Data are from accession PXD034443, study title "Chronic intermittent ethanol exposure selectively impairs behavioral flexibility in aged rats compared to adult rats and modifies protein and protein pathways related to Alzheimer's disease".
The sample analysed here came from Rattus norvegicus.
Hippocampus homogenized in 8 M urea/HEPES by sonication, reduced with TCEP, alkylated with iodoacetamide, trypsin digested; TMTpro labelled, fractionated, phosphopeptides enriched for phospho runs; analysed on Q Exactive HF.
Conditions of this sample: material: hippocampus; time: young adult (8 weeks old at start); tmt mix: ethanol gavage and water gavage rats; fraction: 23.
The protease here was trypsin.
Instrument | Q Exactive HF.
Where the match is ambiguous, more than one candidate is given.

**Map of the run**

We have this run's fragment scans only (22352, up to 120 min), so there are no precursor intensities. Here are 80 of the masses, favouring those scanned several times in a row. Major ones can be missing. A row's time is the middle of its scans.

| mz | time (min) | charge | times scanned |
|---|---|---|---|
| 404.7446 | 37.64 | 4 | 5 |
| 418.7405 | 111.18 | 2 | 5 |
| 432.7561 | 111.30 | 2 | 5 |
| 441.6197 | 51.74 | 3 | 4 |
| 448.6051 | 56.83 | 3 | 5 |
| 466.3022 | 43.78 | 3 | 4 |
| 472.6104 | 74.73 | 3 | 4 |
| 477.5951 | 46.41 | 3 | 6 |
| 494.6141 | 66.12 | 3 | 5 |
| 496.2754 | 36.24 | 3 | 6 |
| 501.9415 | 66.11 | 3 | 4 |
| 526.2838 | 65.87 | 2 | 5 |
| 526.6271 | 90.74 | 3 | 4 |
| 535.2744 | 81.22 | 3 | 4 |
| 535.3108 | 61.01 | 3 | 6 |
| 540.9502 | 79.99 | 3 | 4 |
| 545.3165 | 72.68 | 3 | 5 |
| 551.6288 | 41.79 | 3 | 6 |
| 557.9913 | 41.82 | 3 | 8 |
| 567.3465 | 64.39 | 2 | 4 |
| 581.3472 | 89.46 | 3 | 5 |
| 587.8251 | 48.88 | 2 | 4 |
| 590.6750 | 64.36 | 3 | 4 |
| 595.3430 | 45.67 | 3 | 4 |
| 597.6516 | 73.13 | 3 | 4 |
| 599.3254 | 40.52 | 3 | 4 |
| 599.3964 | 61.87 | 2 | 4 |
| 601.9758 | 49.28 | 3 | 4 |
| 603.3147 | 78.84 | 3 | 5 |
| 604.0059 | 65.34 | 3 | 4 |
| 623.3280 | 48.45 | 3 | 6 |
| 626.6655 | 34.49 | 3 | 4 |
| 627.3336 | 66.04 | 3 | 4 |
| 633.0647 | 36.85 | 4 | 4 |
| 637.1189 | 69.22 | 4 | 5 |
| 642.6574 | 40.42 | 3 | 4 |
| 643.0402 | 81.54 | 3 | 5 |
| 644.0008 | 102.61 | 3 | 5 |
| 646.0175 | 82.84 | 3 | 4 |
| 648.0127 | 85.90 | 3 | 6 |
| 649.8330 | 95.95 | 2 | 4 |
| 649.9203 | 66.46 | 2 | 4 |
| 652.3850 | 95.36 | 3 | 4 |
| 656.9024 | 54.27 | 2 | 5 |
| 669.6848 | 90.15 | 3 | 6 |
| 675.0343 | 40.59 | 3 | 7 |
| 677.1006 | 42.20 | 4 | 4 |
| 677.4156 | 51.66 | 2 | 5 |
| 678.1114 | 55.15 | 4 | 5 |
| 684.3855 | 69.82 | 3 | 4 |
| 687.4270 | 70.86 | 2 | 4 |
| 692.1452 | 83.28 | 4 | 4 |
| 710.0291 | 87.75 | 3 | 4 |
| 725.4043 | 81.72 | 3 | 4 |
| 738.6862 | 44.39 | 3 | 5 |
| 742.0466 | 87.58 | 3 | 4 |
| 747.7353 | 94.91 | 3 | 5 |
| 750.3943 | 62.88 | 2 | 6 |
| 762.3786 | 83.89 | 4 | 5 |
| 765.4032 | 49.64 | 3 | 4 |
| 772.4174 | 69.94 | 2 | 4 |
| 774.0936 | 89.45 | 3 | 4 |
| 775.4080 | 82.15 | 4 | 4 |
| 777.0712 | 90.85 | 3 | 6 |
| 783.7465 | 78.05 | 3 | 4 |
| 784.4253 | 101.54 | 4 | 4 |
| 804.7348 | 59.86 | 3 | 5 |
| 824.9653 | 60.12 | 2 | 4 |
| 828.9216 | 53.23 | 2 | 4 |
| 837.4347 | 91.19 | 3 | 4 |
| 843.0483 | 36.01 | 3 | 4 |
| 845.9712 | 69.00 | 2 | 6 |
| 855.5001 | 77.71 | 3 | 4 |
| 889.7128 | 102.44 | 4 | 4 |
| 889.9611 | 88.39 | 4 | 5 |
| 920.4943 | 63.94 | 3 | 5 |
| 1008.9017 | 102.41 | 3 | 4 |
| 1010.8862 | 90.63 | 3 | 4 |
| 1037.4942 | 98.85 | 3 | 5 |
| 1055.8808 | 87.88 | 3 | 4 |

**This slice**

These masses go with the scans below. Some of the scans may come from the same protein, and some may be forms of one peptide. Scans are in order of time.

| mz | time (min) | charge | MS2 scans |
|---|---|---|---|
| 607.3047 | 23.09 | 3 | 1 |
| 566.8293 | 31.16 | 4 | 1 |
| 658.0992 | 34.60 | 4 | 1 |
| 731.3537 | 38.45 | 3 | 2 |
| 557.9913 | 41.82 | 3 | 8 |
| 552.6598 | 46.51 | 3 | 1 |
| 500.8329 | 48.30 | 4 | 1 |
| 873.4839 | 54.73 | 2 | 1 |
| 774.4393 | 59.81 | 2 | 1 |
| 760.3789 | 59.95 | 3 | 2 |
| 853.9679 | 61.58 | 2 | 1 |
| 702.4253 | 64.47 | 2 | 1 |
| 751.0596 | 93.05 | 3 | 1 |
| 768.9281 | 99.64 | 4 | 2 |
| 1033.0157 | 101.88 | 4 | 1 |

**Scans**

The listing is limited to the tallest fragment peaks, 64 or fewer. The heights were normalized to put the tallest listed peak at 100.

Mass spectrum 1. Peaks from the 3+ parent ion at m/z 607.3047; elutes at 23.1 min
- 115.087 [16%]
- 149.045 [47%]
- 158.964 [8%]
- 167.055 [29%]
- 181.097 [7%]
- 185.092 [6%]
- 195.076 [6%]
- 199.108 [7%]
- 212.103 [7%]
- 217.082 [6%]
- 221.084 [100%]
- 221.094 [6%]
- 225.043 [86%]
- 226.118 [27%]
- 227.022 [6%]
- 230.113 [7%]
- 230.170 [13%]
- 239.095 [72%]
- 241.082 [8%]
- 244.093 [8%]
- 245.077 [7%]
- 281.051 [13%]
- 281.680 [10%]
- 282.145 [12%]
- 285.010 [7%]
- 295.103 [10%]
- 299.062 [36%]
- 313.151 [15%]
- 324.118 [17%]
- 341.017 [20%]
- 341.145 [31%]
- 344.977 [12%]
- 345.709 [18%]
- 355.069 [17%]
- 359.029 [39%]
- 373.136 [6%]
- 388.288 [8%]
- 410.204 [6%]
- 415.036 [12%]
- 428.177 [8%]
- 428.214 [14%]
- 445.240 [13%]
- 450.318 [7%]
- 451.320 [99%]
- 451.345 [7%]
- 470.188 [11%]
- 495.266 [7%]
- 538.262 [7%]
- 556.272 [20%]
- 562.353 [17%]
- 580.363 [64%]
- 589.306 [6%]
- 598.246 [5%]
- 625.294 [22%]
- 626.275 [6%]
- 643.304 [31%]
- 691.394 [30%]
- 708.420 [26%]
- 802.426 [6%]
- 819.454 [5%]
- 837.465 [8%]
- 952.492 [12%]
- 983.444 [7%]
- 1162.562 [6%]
Labelled peaks:
181.10 → b2-H2O
199.11 → b2
281.68 → y2-H2O++
282.15 → b3-H2O
313.15 → internal QSP
341.15 → internal PQD
345.71 → y3-H2O++
373.14 → internal QDE
410.20 → b4-H2O
428.18 → internal SPQD
428.21 → b4
451.32 → y1
470.19 → internal PQDE
538.26 → b5-H2O
556.27 → b5
562.35 → y2-H2O
580.36 → y2
589.31 → y7++
598.25 → internal PQDEQ
625.29 → b6-H2O
626.28 → b6-NH3
643.30 → b6
691.39 → y3-NH3
708.42 → y3
819.45 → y4-H2O
837.47 → y4
952.49 → y5
983.44 → b9
Suggested sequence: PTTQQSPQDEQEK(+304.21) [almost certain]

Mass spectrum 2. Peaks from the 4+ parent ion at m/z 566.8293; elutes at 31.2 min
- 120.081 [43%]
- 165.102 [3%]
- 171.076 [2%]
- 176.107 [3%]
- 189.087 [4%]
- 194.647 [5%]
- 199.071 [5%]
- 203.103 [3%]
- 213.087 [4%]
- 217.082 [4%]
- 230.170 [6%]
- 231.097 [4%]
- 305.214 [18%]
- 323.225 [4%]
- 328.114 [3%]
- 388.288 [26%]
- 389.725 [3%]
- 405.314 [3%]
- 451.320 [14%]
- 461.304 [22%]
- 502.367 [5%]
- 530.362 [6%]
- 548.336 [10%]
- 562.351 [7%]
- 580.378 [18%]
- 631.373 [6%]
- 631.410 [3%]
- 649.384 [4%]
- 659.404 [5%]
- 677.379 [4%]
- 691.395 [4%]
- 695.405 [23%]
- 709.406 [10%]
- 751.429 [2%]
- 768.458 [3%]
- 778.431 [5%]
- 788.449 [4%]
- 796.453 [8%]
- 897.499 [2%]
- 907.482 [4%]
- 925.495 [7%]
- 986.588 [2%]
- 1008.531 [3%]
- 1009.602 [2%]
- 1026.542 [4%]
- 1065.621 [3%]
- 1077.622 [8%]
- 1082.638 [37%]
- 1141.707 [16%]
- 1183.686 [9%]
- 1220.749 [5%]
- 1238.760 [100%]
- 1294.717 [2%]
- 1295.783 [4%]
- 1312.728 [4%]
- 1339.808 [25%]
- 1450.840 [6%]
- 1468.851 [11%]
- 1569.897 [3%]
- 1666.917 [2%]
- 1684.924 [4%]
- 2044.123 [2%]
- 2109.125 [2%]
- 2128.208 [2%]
Labelled peaks:
120.08 → imm F
189.09 → internal DT-CO
199.07 → internal DT-H2O
203.10 → internal TE-CO
213.09 → internal TE-H2O
217.08 → internal DT
231.10 → internal TE
305.21 → whole tag
389.73 → b4-H2O++
451.32 → y1
502.37 → internal PK(+304.21)-CO
530.36 → internal PK(+304.21)
548.34 → internal K(+304.21)D
562.35 → y2-H2O
580.38 → b2
631.37 → internal K(+304.21)DT-H2O
631.41 → internal TPK(+304.21)
649.38 → internal K(+304.21)DT
659.40 → internal PK(+304.21)E
691.40 → y3-H2O
695.41 → b3
709.41 → y3
768.46 → a4
778.43 → internal K(+304.21)DTE
788.45 → internal PK(+304.21)EE
796.45 → b4
897.50 → a5
925.50 → b5
1008.53 → b6-H2O
1026.54 → b6
1141.71 → y4
1220.75 → y5-H2O
1238.76 → y5
1339.81 → y6
1450.84 → y7-H2O
1468.85 → y7
1569.90 → y8
1666.92 → b9-H2O
Suggested sequence: FK(+304.21)DTETPK(+304.21)EEK(+304.21) [almost certain]

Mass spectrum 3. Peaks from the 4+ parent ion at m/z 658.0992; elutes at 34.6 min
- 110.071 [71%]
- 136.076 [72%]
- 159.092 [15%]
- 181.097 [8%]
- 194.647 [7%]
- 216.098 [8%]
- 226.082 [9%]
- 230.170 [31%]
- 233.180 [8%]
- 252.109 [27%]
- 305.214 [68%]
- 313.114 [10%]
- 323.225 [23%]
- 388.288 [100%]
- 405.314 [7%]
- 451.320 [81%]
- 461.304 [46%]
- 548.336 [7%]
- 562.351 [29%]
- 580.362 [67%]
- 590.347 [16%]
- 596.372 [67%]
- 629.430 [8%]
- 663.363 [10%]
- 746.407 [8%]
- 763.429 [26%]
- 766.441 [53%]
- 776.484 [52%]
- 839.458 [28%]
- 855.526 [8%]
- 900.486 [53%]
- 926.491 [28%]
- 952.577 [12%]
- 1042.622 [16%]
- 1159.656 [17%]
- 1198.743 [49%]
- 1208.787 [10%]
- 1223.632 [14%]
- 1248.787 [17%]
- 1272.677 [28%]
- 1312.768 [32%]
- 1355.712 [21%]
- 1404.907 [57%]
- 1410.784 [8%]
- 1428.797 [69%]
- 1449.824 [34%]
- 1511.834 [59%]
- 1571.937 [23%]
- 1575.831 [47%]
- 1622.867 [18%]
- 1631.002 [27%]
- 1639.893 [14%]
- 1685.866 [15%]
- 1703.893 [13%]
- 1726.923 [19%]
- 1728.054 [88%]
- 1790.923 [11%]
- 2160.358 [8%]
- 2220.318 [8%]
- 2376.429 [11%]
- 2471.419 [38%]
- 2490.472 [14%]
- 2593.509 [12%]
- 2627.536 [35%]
Labelled peaks:
136.08 → imm Y
159.09 → imm W
305.21 → whole tag
451.32 → y1
562.35 → y2-H2O
580.36 → y2
596.37 → b2
663.36 → internal DDK(+304.21)
763.43 → internal K(+304.21)ENS
766.44 → y3
839.46 → b4
926.49 → b5
1198.74 → y4
1410.78 → y6-H2O
1428.80 → y6
1511.83 → y7-CH4SO
1575.83 → y7
1639.89 → y8-CH4SO
1685.87 → y8-H2O
1703.89 → y8
1726.92 → y9-CH4SO
1790.92 → y9
Suggested sequence: YK(+304.21)ENSQM(+15.99)DDK(+304.21)WEK(+304.21) [almost certain]

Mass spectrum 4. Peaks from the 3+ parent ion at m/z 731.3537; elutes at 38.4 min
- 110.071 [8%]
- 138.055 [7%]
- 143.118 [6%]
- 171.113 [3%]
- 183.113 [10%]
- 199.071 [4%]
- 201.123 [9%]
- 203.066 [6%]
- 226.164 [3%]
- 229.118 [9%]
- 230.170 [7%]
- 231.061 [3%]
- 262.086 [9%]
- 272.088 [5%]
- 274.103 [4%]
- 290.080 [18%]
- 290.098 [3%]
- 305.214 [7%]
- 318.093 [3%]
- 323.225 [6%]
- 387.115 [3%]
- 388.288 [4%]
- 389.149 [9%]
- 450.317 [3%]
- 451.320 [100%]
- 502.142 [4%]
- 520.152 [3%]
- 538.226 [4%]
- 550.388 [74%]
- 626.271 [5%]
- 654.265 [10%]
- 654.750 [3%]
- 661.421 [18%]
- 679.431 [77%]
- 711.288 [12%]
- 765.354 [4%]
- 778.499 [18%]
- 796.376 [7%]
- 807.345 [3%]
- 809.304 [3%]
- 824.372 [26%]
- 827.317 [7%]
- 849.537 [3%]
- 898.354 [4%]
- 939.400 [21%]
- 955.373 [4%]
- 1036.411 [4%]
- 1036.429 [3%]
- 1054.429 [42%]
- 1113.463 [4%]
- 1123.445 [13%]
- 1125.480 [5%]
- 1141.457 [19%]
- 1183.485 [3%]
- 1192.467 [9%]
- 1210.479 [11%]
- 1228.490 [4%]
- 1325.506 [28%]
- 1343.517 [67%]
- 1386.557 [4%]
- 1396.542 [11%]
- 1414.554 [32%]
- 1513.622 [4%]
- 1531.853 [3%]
Labelled peaks:
110.07 → imm H
143.12 → internal GI-CO
171.11 → internal GI
201.12 → internal EV-CO
203.07 → internal DS
226.16 → y1++
229.12 → internal EV
231.06 → internal DD
262.09 → a2
272.09 → internal DSS-H2O
274.10 → internal SDA
290.08 → b2
290.10 → internal DSS
305.21 → whole tag
318.09 → internal DDS
389.15 → b3
451.32 → y1
550.39 → y2
626.27 → a5
654.27 → b5
661.42 → y3-H2O
679.43 → y3
711.29 → b6
778.50 → y4
796.38 → a7
807.35 → b7-NH3
824.37 → b7
849.54 → y5
939.40 → b8
1036.41 → b9-H2O
1054.43 → b9
1113.46 → a10
1123.45 → b10-H2O
1141.46 → b10
1210.48 → b11-H2O
1228.49 → b11
1325.51 → b12-H2O
1343.52 → b12
1386.56 → a13
1396.54 → b13-H2O
1414.55 → b13
1513.62 → b14
Suggested sequence: C(+57.02)EVQHGIDDSSDAVEVK(+304.21) [almost certain]

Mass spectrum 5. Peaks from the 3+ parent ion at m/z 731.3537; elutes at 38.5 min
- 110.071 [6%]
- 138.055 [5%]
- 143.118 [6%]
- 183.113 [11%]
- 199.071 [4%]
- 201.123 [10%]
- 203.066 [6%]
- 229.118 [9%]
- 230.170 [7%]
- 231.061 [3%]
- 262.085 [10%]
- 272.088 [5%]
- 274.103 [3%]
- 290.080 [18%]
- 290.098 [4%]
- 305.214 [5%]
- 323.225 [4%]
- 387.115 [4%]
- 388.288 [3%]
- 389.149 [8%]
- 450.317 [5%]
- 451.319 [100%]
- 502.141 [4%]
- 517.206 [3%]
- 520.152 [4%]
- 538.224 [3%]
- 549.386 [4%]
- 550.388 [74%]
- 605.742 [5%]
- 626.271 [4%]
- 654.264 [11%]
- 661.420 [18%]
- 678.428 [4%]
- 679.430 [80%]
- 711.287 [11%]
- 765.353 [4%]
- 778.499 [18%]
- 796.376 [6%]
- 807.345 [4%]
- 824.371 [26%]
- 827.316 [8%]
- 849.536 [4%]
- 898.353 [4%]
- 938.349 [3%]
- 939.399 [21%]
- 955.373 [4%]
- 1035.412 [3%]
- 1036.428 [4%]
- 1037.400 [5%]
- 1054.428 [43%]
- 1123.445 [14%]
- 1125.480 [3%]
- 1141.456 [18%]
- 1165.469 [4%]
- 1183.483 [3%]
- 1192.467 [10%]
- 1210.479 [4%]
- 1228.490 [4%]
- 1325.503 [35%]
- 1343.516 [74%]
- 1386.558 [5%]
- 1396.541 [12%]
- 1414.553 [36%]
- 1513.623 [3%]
The same precursor as scan 4 and at about the same time. Recurring here: scan 4's b12, b13, b14, y1, y2, y3, y4 and y5.
Labelled peaks:
110.07 → imm H
201.12 → internal EV-CO
203.07 → internal DS
229.12 → internal EV
231.06 → internal DD
262.09 → a2
272.09 → internal DSS-H2O
274.10 → internal SDA
290.08 → b2
290.10 → internal DSS
305.21 → whole tag
389.15 → b3
451.32 → y1
517.21 → b4
550.39 → y2
605.74 → b11-H2O++
626.27 → a5
654.26 → b5
661.42 → y3-H2O
679.43 → y3
711.29 → b6
778.50 → y4
796.38 → a7
807.35 → b7-NH3
824.37 → b7
849.54 → y5
939.40 → b8
1037.40 → b9-NH3
1054.43 → b9
1123.45 → b10-H2O
1141.46 → b10
1210.48 → b11-H2O
1228.49 → b11
1325.50 → b12-H2O
1343.52 → b12
1386.56 → a13
1396.54 → b13-H2O
1414.55 → b13
1513.62 → b14
Suggested sequence: C(+57.02)EVQHGIDDSSDAVEVK(+304.21) [almost certain]

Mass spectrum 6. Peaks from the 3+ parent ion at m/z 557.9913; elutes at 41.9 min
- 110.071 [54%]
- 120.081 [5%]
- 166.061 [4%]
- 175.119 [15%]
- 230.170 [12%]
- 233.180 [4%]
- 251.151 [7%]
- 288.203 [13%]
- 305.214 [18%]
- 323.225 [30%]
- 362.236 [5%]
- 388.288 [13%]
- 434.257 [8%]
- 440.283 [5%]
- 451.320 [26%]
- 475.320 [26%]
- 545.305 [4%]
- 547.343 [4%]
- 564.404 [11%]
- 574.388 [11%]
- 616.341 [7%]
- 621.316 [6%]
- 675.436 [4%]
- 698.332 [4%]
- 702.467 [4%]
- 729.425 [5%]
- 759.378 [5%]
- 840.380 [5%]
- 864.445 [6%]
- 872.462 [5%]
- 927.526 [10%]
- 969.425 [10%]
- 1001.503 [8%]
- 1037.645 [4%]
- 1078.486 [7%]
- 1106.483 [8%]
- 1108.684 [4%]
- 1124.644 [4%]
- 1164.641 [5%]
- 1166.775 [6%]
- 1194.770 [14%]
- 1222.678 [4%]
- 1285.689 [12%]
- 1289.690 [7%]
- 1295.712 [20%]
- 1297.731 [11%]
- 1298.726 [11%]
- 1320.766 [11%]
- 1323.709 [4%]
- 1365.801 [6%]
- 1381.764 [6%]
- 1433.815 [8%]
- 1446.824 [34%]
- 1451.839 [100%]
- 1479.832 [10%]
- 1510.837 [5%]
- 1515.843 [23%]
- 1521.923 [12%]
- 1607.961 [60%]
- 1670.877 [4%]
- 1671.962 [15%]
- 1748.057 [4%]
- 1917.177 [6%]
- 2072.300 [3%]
Labelled peaks:
175.12 → y1
288.20 → y2
305.21 → whole tag
434.26 → b1
1124.64 → b4
1320.77 → b6-CH4SO
1479.83 → b7-H2O
1671.96 → parent
Suggested sequence: (+304.21)-EK(+304.21)EELM(+15.99)LR [highly likely]

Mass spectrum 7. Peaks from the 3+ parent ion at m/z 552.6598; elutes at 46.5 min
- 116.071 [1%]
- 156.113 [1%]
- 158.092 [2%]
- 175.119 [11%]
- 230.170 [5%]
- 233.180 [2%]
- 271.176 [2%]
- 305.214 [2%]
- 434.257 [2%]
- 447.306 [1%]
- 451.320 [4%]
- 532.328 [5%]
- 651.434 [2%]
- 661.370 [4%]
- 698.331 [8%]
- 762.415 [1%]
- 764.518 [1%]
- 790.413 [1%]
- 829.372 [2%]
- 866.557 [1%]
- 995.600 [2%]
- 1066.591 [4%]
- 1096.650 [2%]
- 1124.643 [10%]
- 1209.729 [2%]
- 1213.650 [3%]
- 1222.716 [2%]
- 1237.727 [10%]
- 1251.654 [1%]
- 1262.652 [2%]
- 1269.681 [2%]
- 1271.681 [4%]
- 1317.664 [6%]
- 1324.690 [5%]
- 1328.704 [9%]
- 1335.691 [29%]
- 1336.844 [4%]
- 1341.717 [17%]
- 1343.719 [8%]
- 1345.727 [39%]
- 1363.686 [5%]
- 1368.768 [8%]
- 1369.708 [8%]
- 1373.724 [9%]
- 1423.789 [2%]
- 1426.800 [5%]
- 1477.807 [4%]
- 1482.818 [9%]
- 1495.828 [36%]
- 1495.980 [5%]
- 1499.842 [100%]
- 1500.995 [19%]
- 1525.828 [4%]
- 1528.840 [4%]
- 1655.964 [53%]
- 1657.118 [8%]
Compared with scan 6, this peptide measures about 15.99 Da lighter. Recurring here: that scan's b1, b4 and y1.
Labelled peaks:
158.09 → y1-NH3
175.12 → y1
271.18 → y2-NH3
305.21 → whole tag
434.26 → b1
532.33 → y4
661.37 → y5
790.41 → y6
866.56 → b2
995.60 → b3
1096.65 → a4
1124.64 → b4
1209.73 → a5
1222.72 → y7
1237.73 → b5
1368.77 → b6
1655.96 → parent
Suggested sequence: (+304.21)-EK(+304.21)EELMLR [highly likely]

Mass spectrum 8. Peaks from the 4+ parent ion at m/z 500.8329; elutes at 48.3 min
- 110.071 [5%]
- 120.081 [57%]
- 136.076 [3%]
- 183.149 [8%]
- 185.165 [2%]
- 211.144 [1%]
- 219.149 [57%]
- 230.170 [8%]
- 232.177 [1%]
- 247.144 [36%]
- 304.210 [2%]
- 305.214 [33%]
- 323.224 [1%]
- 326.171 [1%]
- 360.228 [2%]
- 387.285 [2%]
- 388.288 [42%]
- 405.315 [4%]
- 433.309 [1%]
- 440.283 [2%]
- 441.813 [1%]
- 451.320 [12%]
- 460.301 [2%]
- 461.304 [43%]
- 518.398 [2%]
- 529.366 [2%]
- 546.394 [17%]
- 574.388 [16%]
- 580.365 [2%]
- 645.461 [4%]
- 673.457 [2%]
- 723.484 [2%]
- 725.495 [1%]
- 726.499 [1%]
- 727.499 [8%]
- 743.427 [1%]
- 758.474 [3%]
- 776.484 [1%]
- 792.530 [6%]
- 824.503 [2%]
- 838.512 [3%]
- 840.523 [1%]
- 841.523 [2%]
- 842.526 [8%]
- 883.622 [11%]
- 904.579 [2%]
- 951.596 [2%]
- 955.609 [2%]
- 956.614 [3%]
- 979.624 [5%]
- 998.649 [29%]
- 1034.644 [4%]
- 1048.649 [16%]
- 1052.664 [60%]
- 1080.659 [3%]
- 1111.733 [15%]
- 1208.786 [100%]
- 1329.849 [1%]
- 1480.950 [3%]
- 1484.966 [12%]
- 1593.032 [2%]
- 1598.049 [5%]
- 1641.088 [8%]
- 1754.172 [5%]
Labelled peaks:
120.08 → imm F
183.15 → internal PI-CO
211.14 → internal PI
219.15 → a2
247.14 → b2
305.21 → whole tag
326.17 → internal PID
360.23 → b3
433.31 → y1-H2O
451.32 → y1
518.40 → internal IK(+304.21)-CO
546.39 → internal IK(+304.21)
645.46 → internal VIK(+304.21)
758.47 → internal K(+304.21)PID
792.53 → b4
883.62 → y2
998.65 → y3
1111.73 → y4
1208.79 → y5
1641.09 → y6
1754.17 → y7
Suggested sequence: FVIK(+304.21)PIDK(+304.21)K(+304.21) [almost certain]

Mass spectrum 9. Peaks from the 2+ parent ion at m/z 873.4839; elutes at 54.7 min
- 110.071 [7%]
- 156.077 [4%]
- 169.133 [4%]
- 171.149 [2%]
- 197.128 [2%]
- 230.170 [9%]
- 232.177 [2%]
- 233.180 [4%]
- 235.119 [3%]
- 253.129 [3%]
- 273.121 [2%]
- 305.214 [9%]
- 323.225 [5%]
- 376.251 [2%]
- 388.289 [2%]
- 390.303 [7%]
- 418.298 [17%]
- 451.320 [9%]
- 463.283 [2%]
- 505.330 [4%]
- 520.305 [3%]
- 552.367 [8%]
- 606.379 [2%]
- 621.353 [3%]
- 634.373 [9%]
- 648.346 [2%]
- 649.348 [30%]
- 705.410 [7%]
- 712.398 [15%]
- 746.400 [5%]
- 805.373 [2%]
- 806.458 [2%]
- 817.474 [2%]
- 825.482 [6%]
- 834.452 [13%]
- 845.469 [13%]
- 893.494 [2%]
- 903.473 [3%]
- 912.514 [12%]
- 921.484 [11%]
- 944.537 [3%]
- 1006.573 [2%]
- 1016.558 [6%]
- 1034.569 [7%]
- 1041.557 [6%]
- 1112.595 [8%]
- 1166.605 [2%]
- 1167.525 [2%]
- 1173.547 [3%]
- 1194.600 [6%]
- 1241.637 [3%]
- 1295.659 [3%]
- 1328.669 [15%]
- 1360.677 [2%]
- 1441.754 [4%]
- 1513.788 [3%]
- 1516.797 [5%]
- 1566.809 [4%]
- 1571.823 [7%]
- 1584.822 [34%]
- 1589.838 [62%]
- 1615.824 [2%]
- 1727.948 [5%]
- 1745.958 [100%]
Labelled peaks:
305.21 → whole tag
390.30 → a1
418.30 → b1
451.32 → y1
505.33 → b2
552.37 → y2
606.38 → a3
634.37 → b3
705.41 → b4
712.40 → y3
806.46 → a5
825.48 → y4
834.45 → b5
893.49 → a6
903.47 → b6-H2O
912.51 → y5
921.48 → b6
1006.57 → a7
1016.56 → b7-H2O
1034.57 → b7
1041.56 → y6
1112.60 → y7
1166.61 → a8
1194.60 → b8
1241.64 → y8
1295.66 → b9
1328.67 → y9
1745.96 → parent
Suggested sequence: (+304.21)-ISEAESLC(+57.02)TK(+304.21) [almost certain]

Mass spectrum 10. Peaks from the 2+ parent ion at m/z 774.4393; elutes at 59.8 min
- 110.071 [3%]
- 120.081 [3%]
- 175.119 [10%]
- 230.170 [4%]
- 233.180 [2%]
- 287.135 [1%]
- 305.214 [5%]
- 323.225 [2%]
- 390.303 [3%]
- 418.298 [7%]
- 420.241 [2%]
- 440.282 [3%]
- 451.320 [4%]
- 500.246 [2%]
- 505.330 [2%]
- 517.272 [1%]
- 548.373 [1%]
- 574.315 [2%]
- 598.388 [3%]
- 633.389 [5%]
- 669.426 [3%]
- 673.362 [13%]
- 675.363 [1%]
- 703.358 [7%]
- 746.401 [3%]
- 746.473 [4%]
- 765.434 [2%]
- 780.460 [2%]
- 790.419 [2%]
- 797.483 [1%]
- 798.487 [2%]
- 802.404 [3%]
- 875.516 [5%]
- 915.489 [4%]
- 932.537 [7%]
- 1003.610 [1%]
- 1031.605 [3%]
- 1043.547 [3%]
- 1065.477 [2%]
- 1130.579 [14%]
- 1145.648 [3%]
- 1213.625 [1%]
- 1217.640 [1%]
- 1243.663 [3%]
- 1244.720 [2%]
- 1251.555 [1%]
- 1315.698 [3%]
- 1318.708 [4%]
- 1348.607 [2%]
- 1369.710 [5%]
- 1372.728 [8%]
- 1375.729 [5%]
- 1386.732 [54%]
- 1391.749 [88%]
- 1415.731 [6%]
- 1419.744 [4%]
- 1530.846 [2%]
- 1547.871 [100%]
Labelled peaks:
175.12 → y1
287.14 → y2-NH3
305.21 → whole tag
390.30 → a1
418.30 → b1
500.25 → y4-NH3
505.33 → b2
517.27 → y4
633.39 → b3
673.36 → y6
746.47 → b4
765.43 → parent-H2O++
802.40 → y7
875.52 → b5
915.49 → y8
932.54 → b6
1003.61 → a7
1031.61 → b7
1043.55 → y9
1130.58 → y10
1145.65 → b8
1244.72 → b9
1547.87 → parent
Suggested sequence: (+304.21)-LSQLEGVNVER [almost certain]

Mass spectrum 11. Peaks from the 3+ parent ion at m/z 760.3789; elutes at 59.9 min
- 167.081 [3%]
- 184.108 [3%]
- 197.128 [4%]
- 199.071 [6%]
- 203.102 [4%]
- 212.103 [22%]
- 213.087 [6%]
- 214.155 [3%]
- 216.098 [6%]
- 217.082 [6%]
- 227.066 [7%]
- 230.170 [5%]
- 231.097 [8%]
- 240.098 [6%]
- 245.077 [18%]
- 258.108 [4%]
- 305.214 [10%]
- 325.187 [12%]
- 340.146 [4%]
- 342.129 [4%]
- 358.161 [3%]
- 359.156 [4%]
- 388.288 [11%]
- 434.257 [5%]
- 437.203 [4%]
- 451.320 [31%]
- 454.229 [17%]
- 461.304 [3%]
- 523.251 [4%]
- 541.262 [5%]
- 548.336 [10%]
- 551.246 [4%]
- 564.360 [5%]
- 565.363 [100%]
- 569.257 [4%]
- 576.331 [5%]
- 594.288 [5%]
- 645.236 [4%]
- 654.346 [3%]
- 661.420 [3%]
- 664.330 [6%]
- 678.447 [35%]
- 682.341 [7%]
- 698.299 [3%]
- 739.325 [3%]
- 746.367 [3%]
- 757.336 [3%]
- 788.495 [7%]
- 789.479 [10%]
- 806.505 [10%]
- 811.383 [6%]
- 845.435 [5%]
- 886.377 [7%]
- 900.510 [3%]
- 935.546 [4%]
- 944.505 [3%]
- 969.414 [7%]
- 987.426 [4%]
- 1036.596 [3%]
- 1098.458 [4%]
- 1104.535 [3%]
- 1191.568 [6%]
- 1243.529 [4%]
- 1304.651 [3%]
Labelled peaks:
184.11 → internal PN-CO
203.10 → internal ET-CO
212.10 → internal PN
213.09 → internal ET-H2O
217.08 → a2
227.07 → b2-H2O
231.10 → internal ET
240.10 → internal EQ-H2O
245.08 → b2
258.11 → internal EQ
305.21 → whole tag
325.19 → internal LPN
358.16 → b3
359.16 → internal TEQ
437.20 → b4-H2O
451.32 → y1
454.23 → internal PNLE
541.26 → a5
548.34 → y2-NH3
551.25 → b5-H2O
565.36 → y2
569.26 → b5
654.35 → a6
661.42 → y3-NH3
664.33 → b6-H2O
678.45 → y3
682.34 → b6
788.50 → y4-H2O
789.48 → y4-NH3
806.51 → y4
811.38 → b7
935.55 → y5
1036.60 → y6
1243.53 → b11
Suggested sequence: EDLPNLESSEETEQINK(+304.21) [almost certain]

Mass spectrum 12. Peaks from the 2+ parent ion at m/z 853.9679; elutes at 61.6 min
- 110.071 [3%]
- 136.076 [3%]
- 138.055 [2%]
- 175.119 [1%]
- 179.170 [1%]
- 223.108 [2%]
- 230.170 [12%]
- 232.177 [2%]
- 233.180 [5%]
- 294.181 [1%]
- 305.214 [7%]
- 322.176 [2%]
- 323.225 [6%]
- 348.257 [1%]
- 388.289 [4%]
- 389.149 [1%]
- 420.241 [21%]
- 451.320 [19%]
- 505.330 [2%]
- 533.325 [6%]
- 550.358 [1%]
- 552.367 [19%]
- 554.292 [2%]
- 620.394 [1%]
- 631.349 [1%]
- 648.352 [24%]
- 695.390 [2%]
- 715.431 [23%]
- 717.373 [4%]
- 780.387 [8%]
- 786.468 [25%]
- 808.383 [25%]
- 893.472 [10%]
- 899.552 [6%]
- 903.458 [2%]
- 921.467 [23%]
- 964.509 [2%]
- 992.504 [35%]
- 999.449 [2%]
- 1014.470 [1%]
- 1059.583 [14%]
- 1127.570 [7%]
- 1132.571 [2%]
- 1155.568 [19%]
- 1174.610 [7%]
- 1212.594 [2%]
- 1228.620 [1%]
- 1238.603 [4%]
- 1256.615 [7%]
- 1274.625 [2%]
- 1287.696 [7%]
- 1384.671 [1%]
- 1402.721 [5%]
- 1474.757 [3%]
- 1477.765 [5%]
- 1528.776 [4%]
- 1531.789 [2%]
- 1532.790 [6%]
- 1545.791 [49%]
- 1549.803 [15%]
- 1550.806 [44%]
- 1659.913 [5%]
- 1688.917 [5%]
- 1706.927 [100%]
Labelled peaks:
136.08 → imm Y
305.21 → whole tag
389.15 → internal IDC(+57.02)
420.24 → b1
451.32 → y1
505.33 → a2
533.33 → b2
552.37 → y2
648.35 → b3
715.43 → y3
780.39 → a4
786.47 → y4
808.38 → b4
893.47 → a5
899.55 → y5
903.46 → b5-H2O
921.47 → b5
964.51 → a6
992.50 → b6
1059.58 → y6
1127.57 → a7
1155.57 → b7
1174.61 → y7
1228.62 → a8
1238.60 → b8-H2O
1256.62 → b8
1287.70 → y8
1706.93 → parent
Suggested sequence: (+304.21)-DIDC(+57.02)IAYTK(+304.21) [almost certain]

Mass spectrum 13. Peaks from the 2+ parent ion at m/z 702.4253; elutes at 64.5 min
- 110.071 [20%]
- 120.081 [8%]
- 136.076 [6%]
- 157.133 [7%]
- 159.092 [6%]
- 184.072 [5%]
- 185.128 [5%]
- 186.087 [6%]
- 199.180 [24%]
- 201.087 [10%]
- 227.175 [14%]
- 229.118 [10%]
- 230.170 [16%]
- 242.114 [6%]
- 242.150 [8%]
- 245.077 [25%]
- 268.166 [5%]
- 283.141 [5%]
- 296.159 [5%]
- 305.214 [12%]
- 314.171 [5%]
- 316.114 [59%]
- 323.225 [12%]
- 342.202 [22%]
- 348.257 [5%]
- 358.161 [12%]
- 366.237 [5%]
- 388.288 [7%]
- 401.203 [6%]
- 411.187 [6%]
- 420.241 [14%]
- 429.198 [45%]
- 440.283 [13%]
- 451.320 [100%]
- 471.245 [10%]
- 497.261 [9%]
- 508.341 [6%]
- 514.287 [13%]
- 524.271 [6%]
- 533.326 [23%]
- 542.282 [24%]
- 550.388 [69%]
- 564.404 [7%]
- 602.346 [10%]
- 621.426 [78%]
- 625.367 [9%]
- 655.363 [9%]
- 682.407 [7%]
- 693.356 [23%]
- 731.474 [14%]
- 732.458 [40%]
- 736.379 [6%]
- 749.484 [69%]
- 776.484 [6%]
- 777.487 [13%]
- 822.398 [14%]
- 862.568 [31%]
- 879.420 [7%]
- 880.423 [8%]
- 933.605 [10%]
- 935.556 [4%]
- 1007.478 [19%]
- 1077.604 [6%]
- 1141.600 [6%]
Labelled peaks:
157.13 → internal AI-CO
185.13 → internal AI
199.18 → a2
201.09 → internal EA
227.18 → b2
229.12 → internal LD
242.15 → internal IQ
245.08 → internal DE
296.16 → internal EAI-H2O
305.21 → whole tag
314.17 → internal EAI
316.11 → internal DEA
342.20 → b3
358.16 → internal LDE
429.20 → internal LDEA
451.32 → y1
471.25 → b4
514.29 → a5
524.27 → b5-H2O
542.28 → b5
550.39 → y2
621.43 → y3
655.36 → b6
731.47 → y4-H2O
732.46 → y4-NH3
749.48 → y4
862.57 → y5
933.61 → y6
Suggested sequence: LLDEAIQAVK(+304.21) [almost certain]

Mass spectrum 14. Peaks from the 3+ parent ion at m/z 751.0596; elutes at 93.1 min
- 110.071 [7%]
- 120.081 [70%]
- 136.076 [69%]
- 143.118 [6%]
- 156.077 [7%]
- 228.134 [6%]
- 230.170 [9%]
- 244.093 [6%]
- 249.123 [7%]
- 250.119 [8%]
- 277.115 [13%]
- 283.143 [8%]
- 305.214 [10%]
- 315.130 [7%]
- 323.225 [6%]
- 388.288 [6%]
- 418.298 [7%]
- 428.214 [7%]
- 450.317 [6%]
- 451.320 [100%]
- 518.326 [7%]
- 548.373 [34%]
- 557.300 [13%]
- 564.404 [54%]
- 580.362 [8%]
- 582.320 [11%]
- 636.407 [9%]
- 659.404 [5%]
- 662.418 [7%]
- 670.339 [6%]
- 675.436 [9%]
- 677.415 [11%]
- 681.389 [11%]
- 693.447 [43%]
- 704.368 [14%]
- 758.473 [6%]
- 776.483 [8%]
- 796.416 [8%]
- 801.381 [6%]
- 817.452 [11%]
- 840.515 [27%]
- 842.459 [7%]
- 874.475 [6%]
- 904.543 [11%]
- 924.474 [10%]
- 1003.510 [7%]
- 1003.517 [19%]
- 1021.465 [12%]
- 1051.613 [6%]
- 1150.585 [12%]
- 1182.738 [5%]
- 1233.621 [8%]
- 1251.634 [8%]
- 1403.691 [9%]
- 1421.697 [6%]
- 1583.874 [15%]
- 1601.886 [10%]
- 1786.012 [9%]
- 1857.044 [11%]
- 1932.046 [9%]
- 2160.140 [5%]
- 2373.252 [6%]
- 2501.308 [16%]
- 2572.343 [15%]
Labelled peaks:
120.08 → imm F
136.08 → imm Y
228.13 → internal IN
244.09 → internal QD
305.21 → whole tag
315.13 → internal AQD
428.21 → b4
451.32 → y1
564.40 → y2
670.34 → b6
675.44 → y3-H2O
693.45 → y3
801.38 → b7
840.52 → y4
1021.47 → b9
Suggested sequence: IAQDLEMYGINYFEIK(+304.21) [almost certain]

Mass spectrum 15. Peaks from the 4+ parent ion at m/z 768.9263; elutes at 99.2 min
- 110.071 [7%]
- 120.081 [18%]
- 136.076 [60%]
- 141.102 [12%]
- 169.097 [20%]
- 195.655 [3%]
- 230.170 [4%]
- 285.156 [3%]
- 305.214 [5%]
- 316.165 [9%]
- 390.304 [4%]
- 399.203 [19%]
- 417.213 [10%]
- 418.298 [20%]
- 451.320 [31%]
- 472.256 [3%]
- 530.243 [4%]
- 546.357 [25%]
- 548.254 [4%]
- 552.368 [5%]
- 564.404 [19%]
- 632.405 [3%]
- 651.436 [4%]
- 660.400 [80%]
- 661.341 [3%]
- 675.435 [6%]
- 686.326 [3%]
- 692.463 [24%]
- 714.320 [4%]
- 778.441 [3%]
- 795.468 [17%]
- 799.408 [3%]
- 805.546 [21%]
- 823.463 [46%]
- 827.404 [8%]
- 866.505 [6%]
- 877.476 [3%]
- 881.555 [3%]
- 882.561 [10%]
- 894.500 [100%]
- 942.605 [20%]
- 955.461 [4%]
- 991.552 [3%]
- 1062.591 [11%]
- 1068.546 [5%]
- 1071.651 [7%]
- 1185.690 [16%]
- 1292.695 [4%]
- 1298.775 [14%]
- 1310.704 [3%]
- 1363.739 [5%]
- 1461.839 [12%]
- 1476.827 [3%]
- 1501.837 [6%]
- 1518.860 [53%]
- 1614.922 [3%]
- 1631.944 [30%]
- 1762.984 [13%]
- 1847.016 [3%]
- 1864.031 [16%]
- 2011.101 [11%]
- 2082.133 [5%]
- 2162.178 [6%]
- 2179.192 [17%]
Labelled peaks:
110.07 → imm H
120.08 → imm F
136.08 → imm Y
141.10 → internal AP-CO
169.10 → internal AP
305.21 → whole tag
316.17 → internal PAF
390.30 → a1
417.21 → internal PAFT
418.30 → b1
451.32 → y1
546.36 → b2
548.25 → internal PAFTM
564.40 → y2
632.41 → a3
660.40 → b3
661.34 → internal PAFTML
675.44 → y3-NH3
692.46 → y3
795.47 → a4
805.55 → y4
823.46 → b4
866.51 → a5
877.48 → b5-NH3
894.50 → b5
942.61 → y5
991.55 → b6
1062.59 → b7
1071.65 → y6
1185.69 → y7
1292.70 → b9-H2O
1298.78 → y8
1310.70 → b9
1461.84 → y9
1501.84 → y10-NH3
1518.86 → y10
1614.92 → y11-NH3
1631.94 → y11
1762.98 → y12
1847.02 → y13-NH3
1864.03 → y13
2011.10 → y14
2082.13 → y15
2162.18 → y16-NH3
2179.19 → y16
Suggested sequence: (+304.21)-IQNYAPAFTMLGYLNEHLQLK(+304.21) [almost certain]

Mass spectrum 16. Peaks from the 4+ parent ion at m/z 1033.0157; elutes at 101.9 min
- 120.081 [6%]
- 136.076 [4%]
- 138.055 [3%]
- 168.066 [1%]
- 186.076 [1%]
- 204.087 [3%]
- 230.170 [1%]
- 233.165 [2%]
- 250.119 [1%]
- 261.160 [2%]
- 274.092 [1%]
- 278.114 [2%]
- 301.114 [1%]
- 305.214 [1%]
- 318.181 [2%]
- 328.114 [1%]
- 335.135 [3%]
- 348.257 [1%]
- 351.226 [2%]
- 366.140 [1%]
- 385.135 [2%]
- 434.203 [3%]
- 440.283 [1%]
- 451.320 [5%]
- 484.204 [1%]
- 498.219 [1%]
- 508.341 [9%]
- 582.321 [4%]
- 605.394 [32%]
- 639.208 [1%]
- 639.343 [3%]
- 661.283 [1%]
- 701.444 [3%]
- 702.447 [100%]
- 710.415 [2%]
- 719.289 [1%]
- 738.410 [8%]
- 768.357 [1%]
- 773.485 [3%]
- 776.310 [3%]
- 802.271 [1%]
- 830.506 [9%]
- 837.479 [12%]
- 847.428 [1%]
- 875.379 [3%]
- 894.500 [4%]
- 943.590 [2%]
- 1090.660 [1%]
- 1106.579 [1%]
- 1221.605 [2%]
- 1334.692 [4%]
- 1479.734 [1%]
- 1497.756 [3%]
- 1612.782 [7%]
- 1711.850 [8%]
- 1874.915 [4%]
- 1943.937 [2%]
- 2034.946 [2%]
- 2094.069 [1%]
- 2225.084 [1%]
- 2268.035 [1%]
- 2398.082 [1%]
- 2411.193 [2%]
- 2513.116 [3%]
Labelled peaks:
120.08 → imm F
136.08 → imm Y
233.17 → internal LF-CO
261.16 → internal LF
301.11 → internal NGE
305.21 → whole tag
318.18 → internal FLG
328.11 → internal PDD
385.14 → internal GPDD
451.32 → y1
508.34 → y2
582.32 → b2
605.39 → y3
639.34 → b3
702.45 → y4
710.42 → a4
719.29 → internal PDDLYD
738.41 → b4
773.49 → y5
830.51 → y6
837.48 → b5
894.50 → b6
943.59 → y7
1090.66 → y8
1106.58 → b8
1221.61 → b9
1334.69 → b10
1479.73 → b11-H2O
1497.76 → b11
1612.78 → b12
1711.85 → b13
1874.92 → b14
2034.95 → b15
2398.08 → b18
2513.12 → b19
Suggested sequence: (+304.21)-NYGVVGPDDLYDVYC(+57.02)YAEDLNGELFLGAPPGK(+304.21) [almost certain]

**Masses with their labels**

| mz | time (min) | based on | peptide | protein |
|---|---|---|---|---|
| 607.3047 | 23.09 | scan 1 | PTTQQSPQDEQEK(+304.21) | Vps35 |
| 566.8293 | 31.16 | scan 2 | FK(+304.21)DTETPK(+304.21)EEK(+304.21) | Bcan |
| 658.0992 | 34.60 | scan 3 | YK(+304.21)ENSQM(+15.99)DDK(+304.21)WEK(+304.21) | Vps35 |
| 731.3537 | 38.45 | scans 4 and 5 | C(+57.02)EVQHGIDDSSDAVEVK(+304.21) | Bcan |
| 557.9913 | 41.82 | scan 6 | (+304.21)-EK(+304.21)EELM(+15.99)LR | Ezr |
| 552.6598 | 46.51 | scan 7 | (+304.21)-EK(+304.21)EELMLR | Ezr |
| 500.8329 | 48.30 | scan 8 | FVIK(+304.21)PIDK(+304.21)K(+304.21) | Ezr (or a close relative) |
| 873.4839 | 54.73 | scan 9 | (+304.21)-ISEAESLC(+57.02)TK(+304.21) | Skic3 |
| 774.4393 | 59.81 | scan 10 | (+304.21)-LSQLEGVNVER | Vps35 |
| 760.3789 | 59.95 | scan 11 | EDLPNLESSEETEQINK(+304.21) | Vps35 |
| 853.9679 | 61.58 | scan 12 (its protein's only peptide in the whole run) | (+304.21)-DIDC(+57.02)IAYTK(+304.21) | Osgep (rests on one peptide) |
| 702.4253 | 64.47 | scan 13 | LLDEAIQAVK(+304.21) | Vps35 |
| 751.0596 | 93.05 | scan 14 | IAQDLEMYGINYFEIK(+304.21) | Ezr |
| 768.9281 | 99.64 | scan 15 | (+304.21)-IQNYAPAFTMLGYLNEHLQLK(+304.21) | Skic3 |
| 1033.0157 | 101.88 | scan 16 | (+304.21)-NYGVVGPDDLYDVYC(+57.02)YAEDLNGELFLGAPPGK(+304.21) | Bcan |

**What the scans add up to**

- Scans 1, 3, 10, 11 and 13: 5 peptides of Vacuolar protein sorting-associated protein 35 (Vps35, A0A8I6AI89). These scans cover residues 2-24, 227-237, 543-555 and 752-768 of its 796 residues.
- Scans 2, 4, 5 and 16: 3 peptides of Brevican core protein (Bcan, P55068). These scans cover residues 136-152, 235-266 and 454-464 of its 883 residues.
- Scans 6, 7, 8 and 14: 3 peptides of Ezrin (Ezr, P31977). These scans cover residues 194-209, 255-263 and 343-350 of its 586 residues. 1 of the peptides could also come from a close relative.
- Scans 9 and 15: 2 peptides of SKI3 subunit of superkiller complex (Skic3, D3ZL50). These scans cover residues 976-996 and 1341-1350 of its 1563 residues.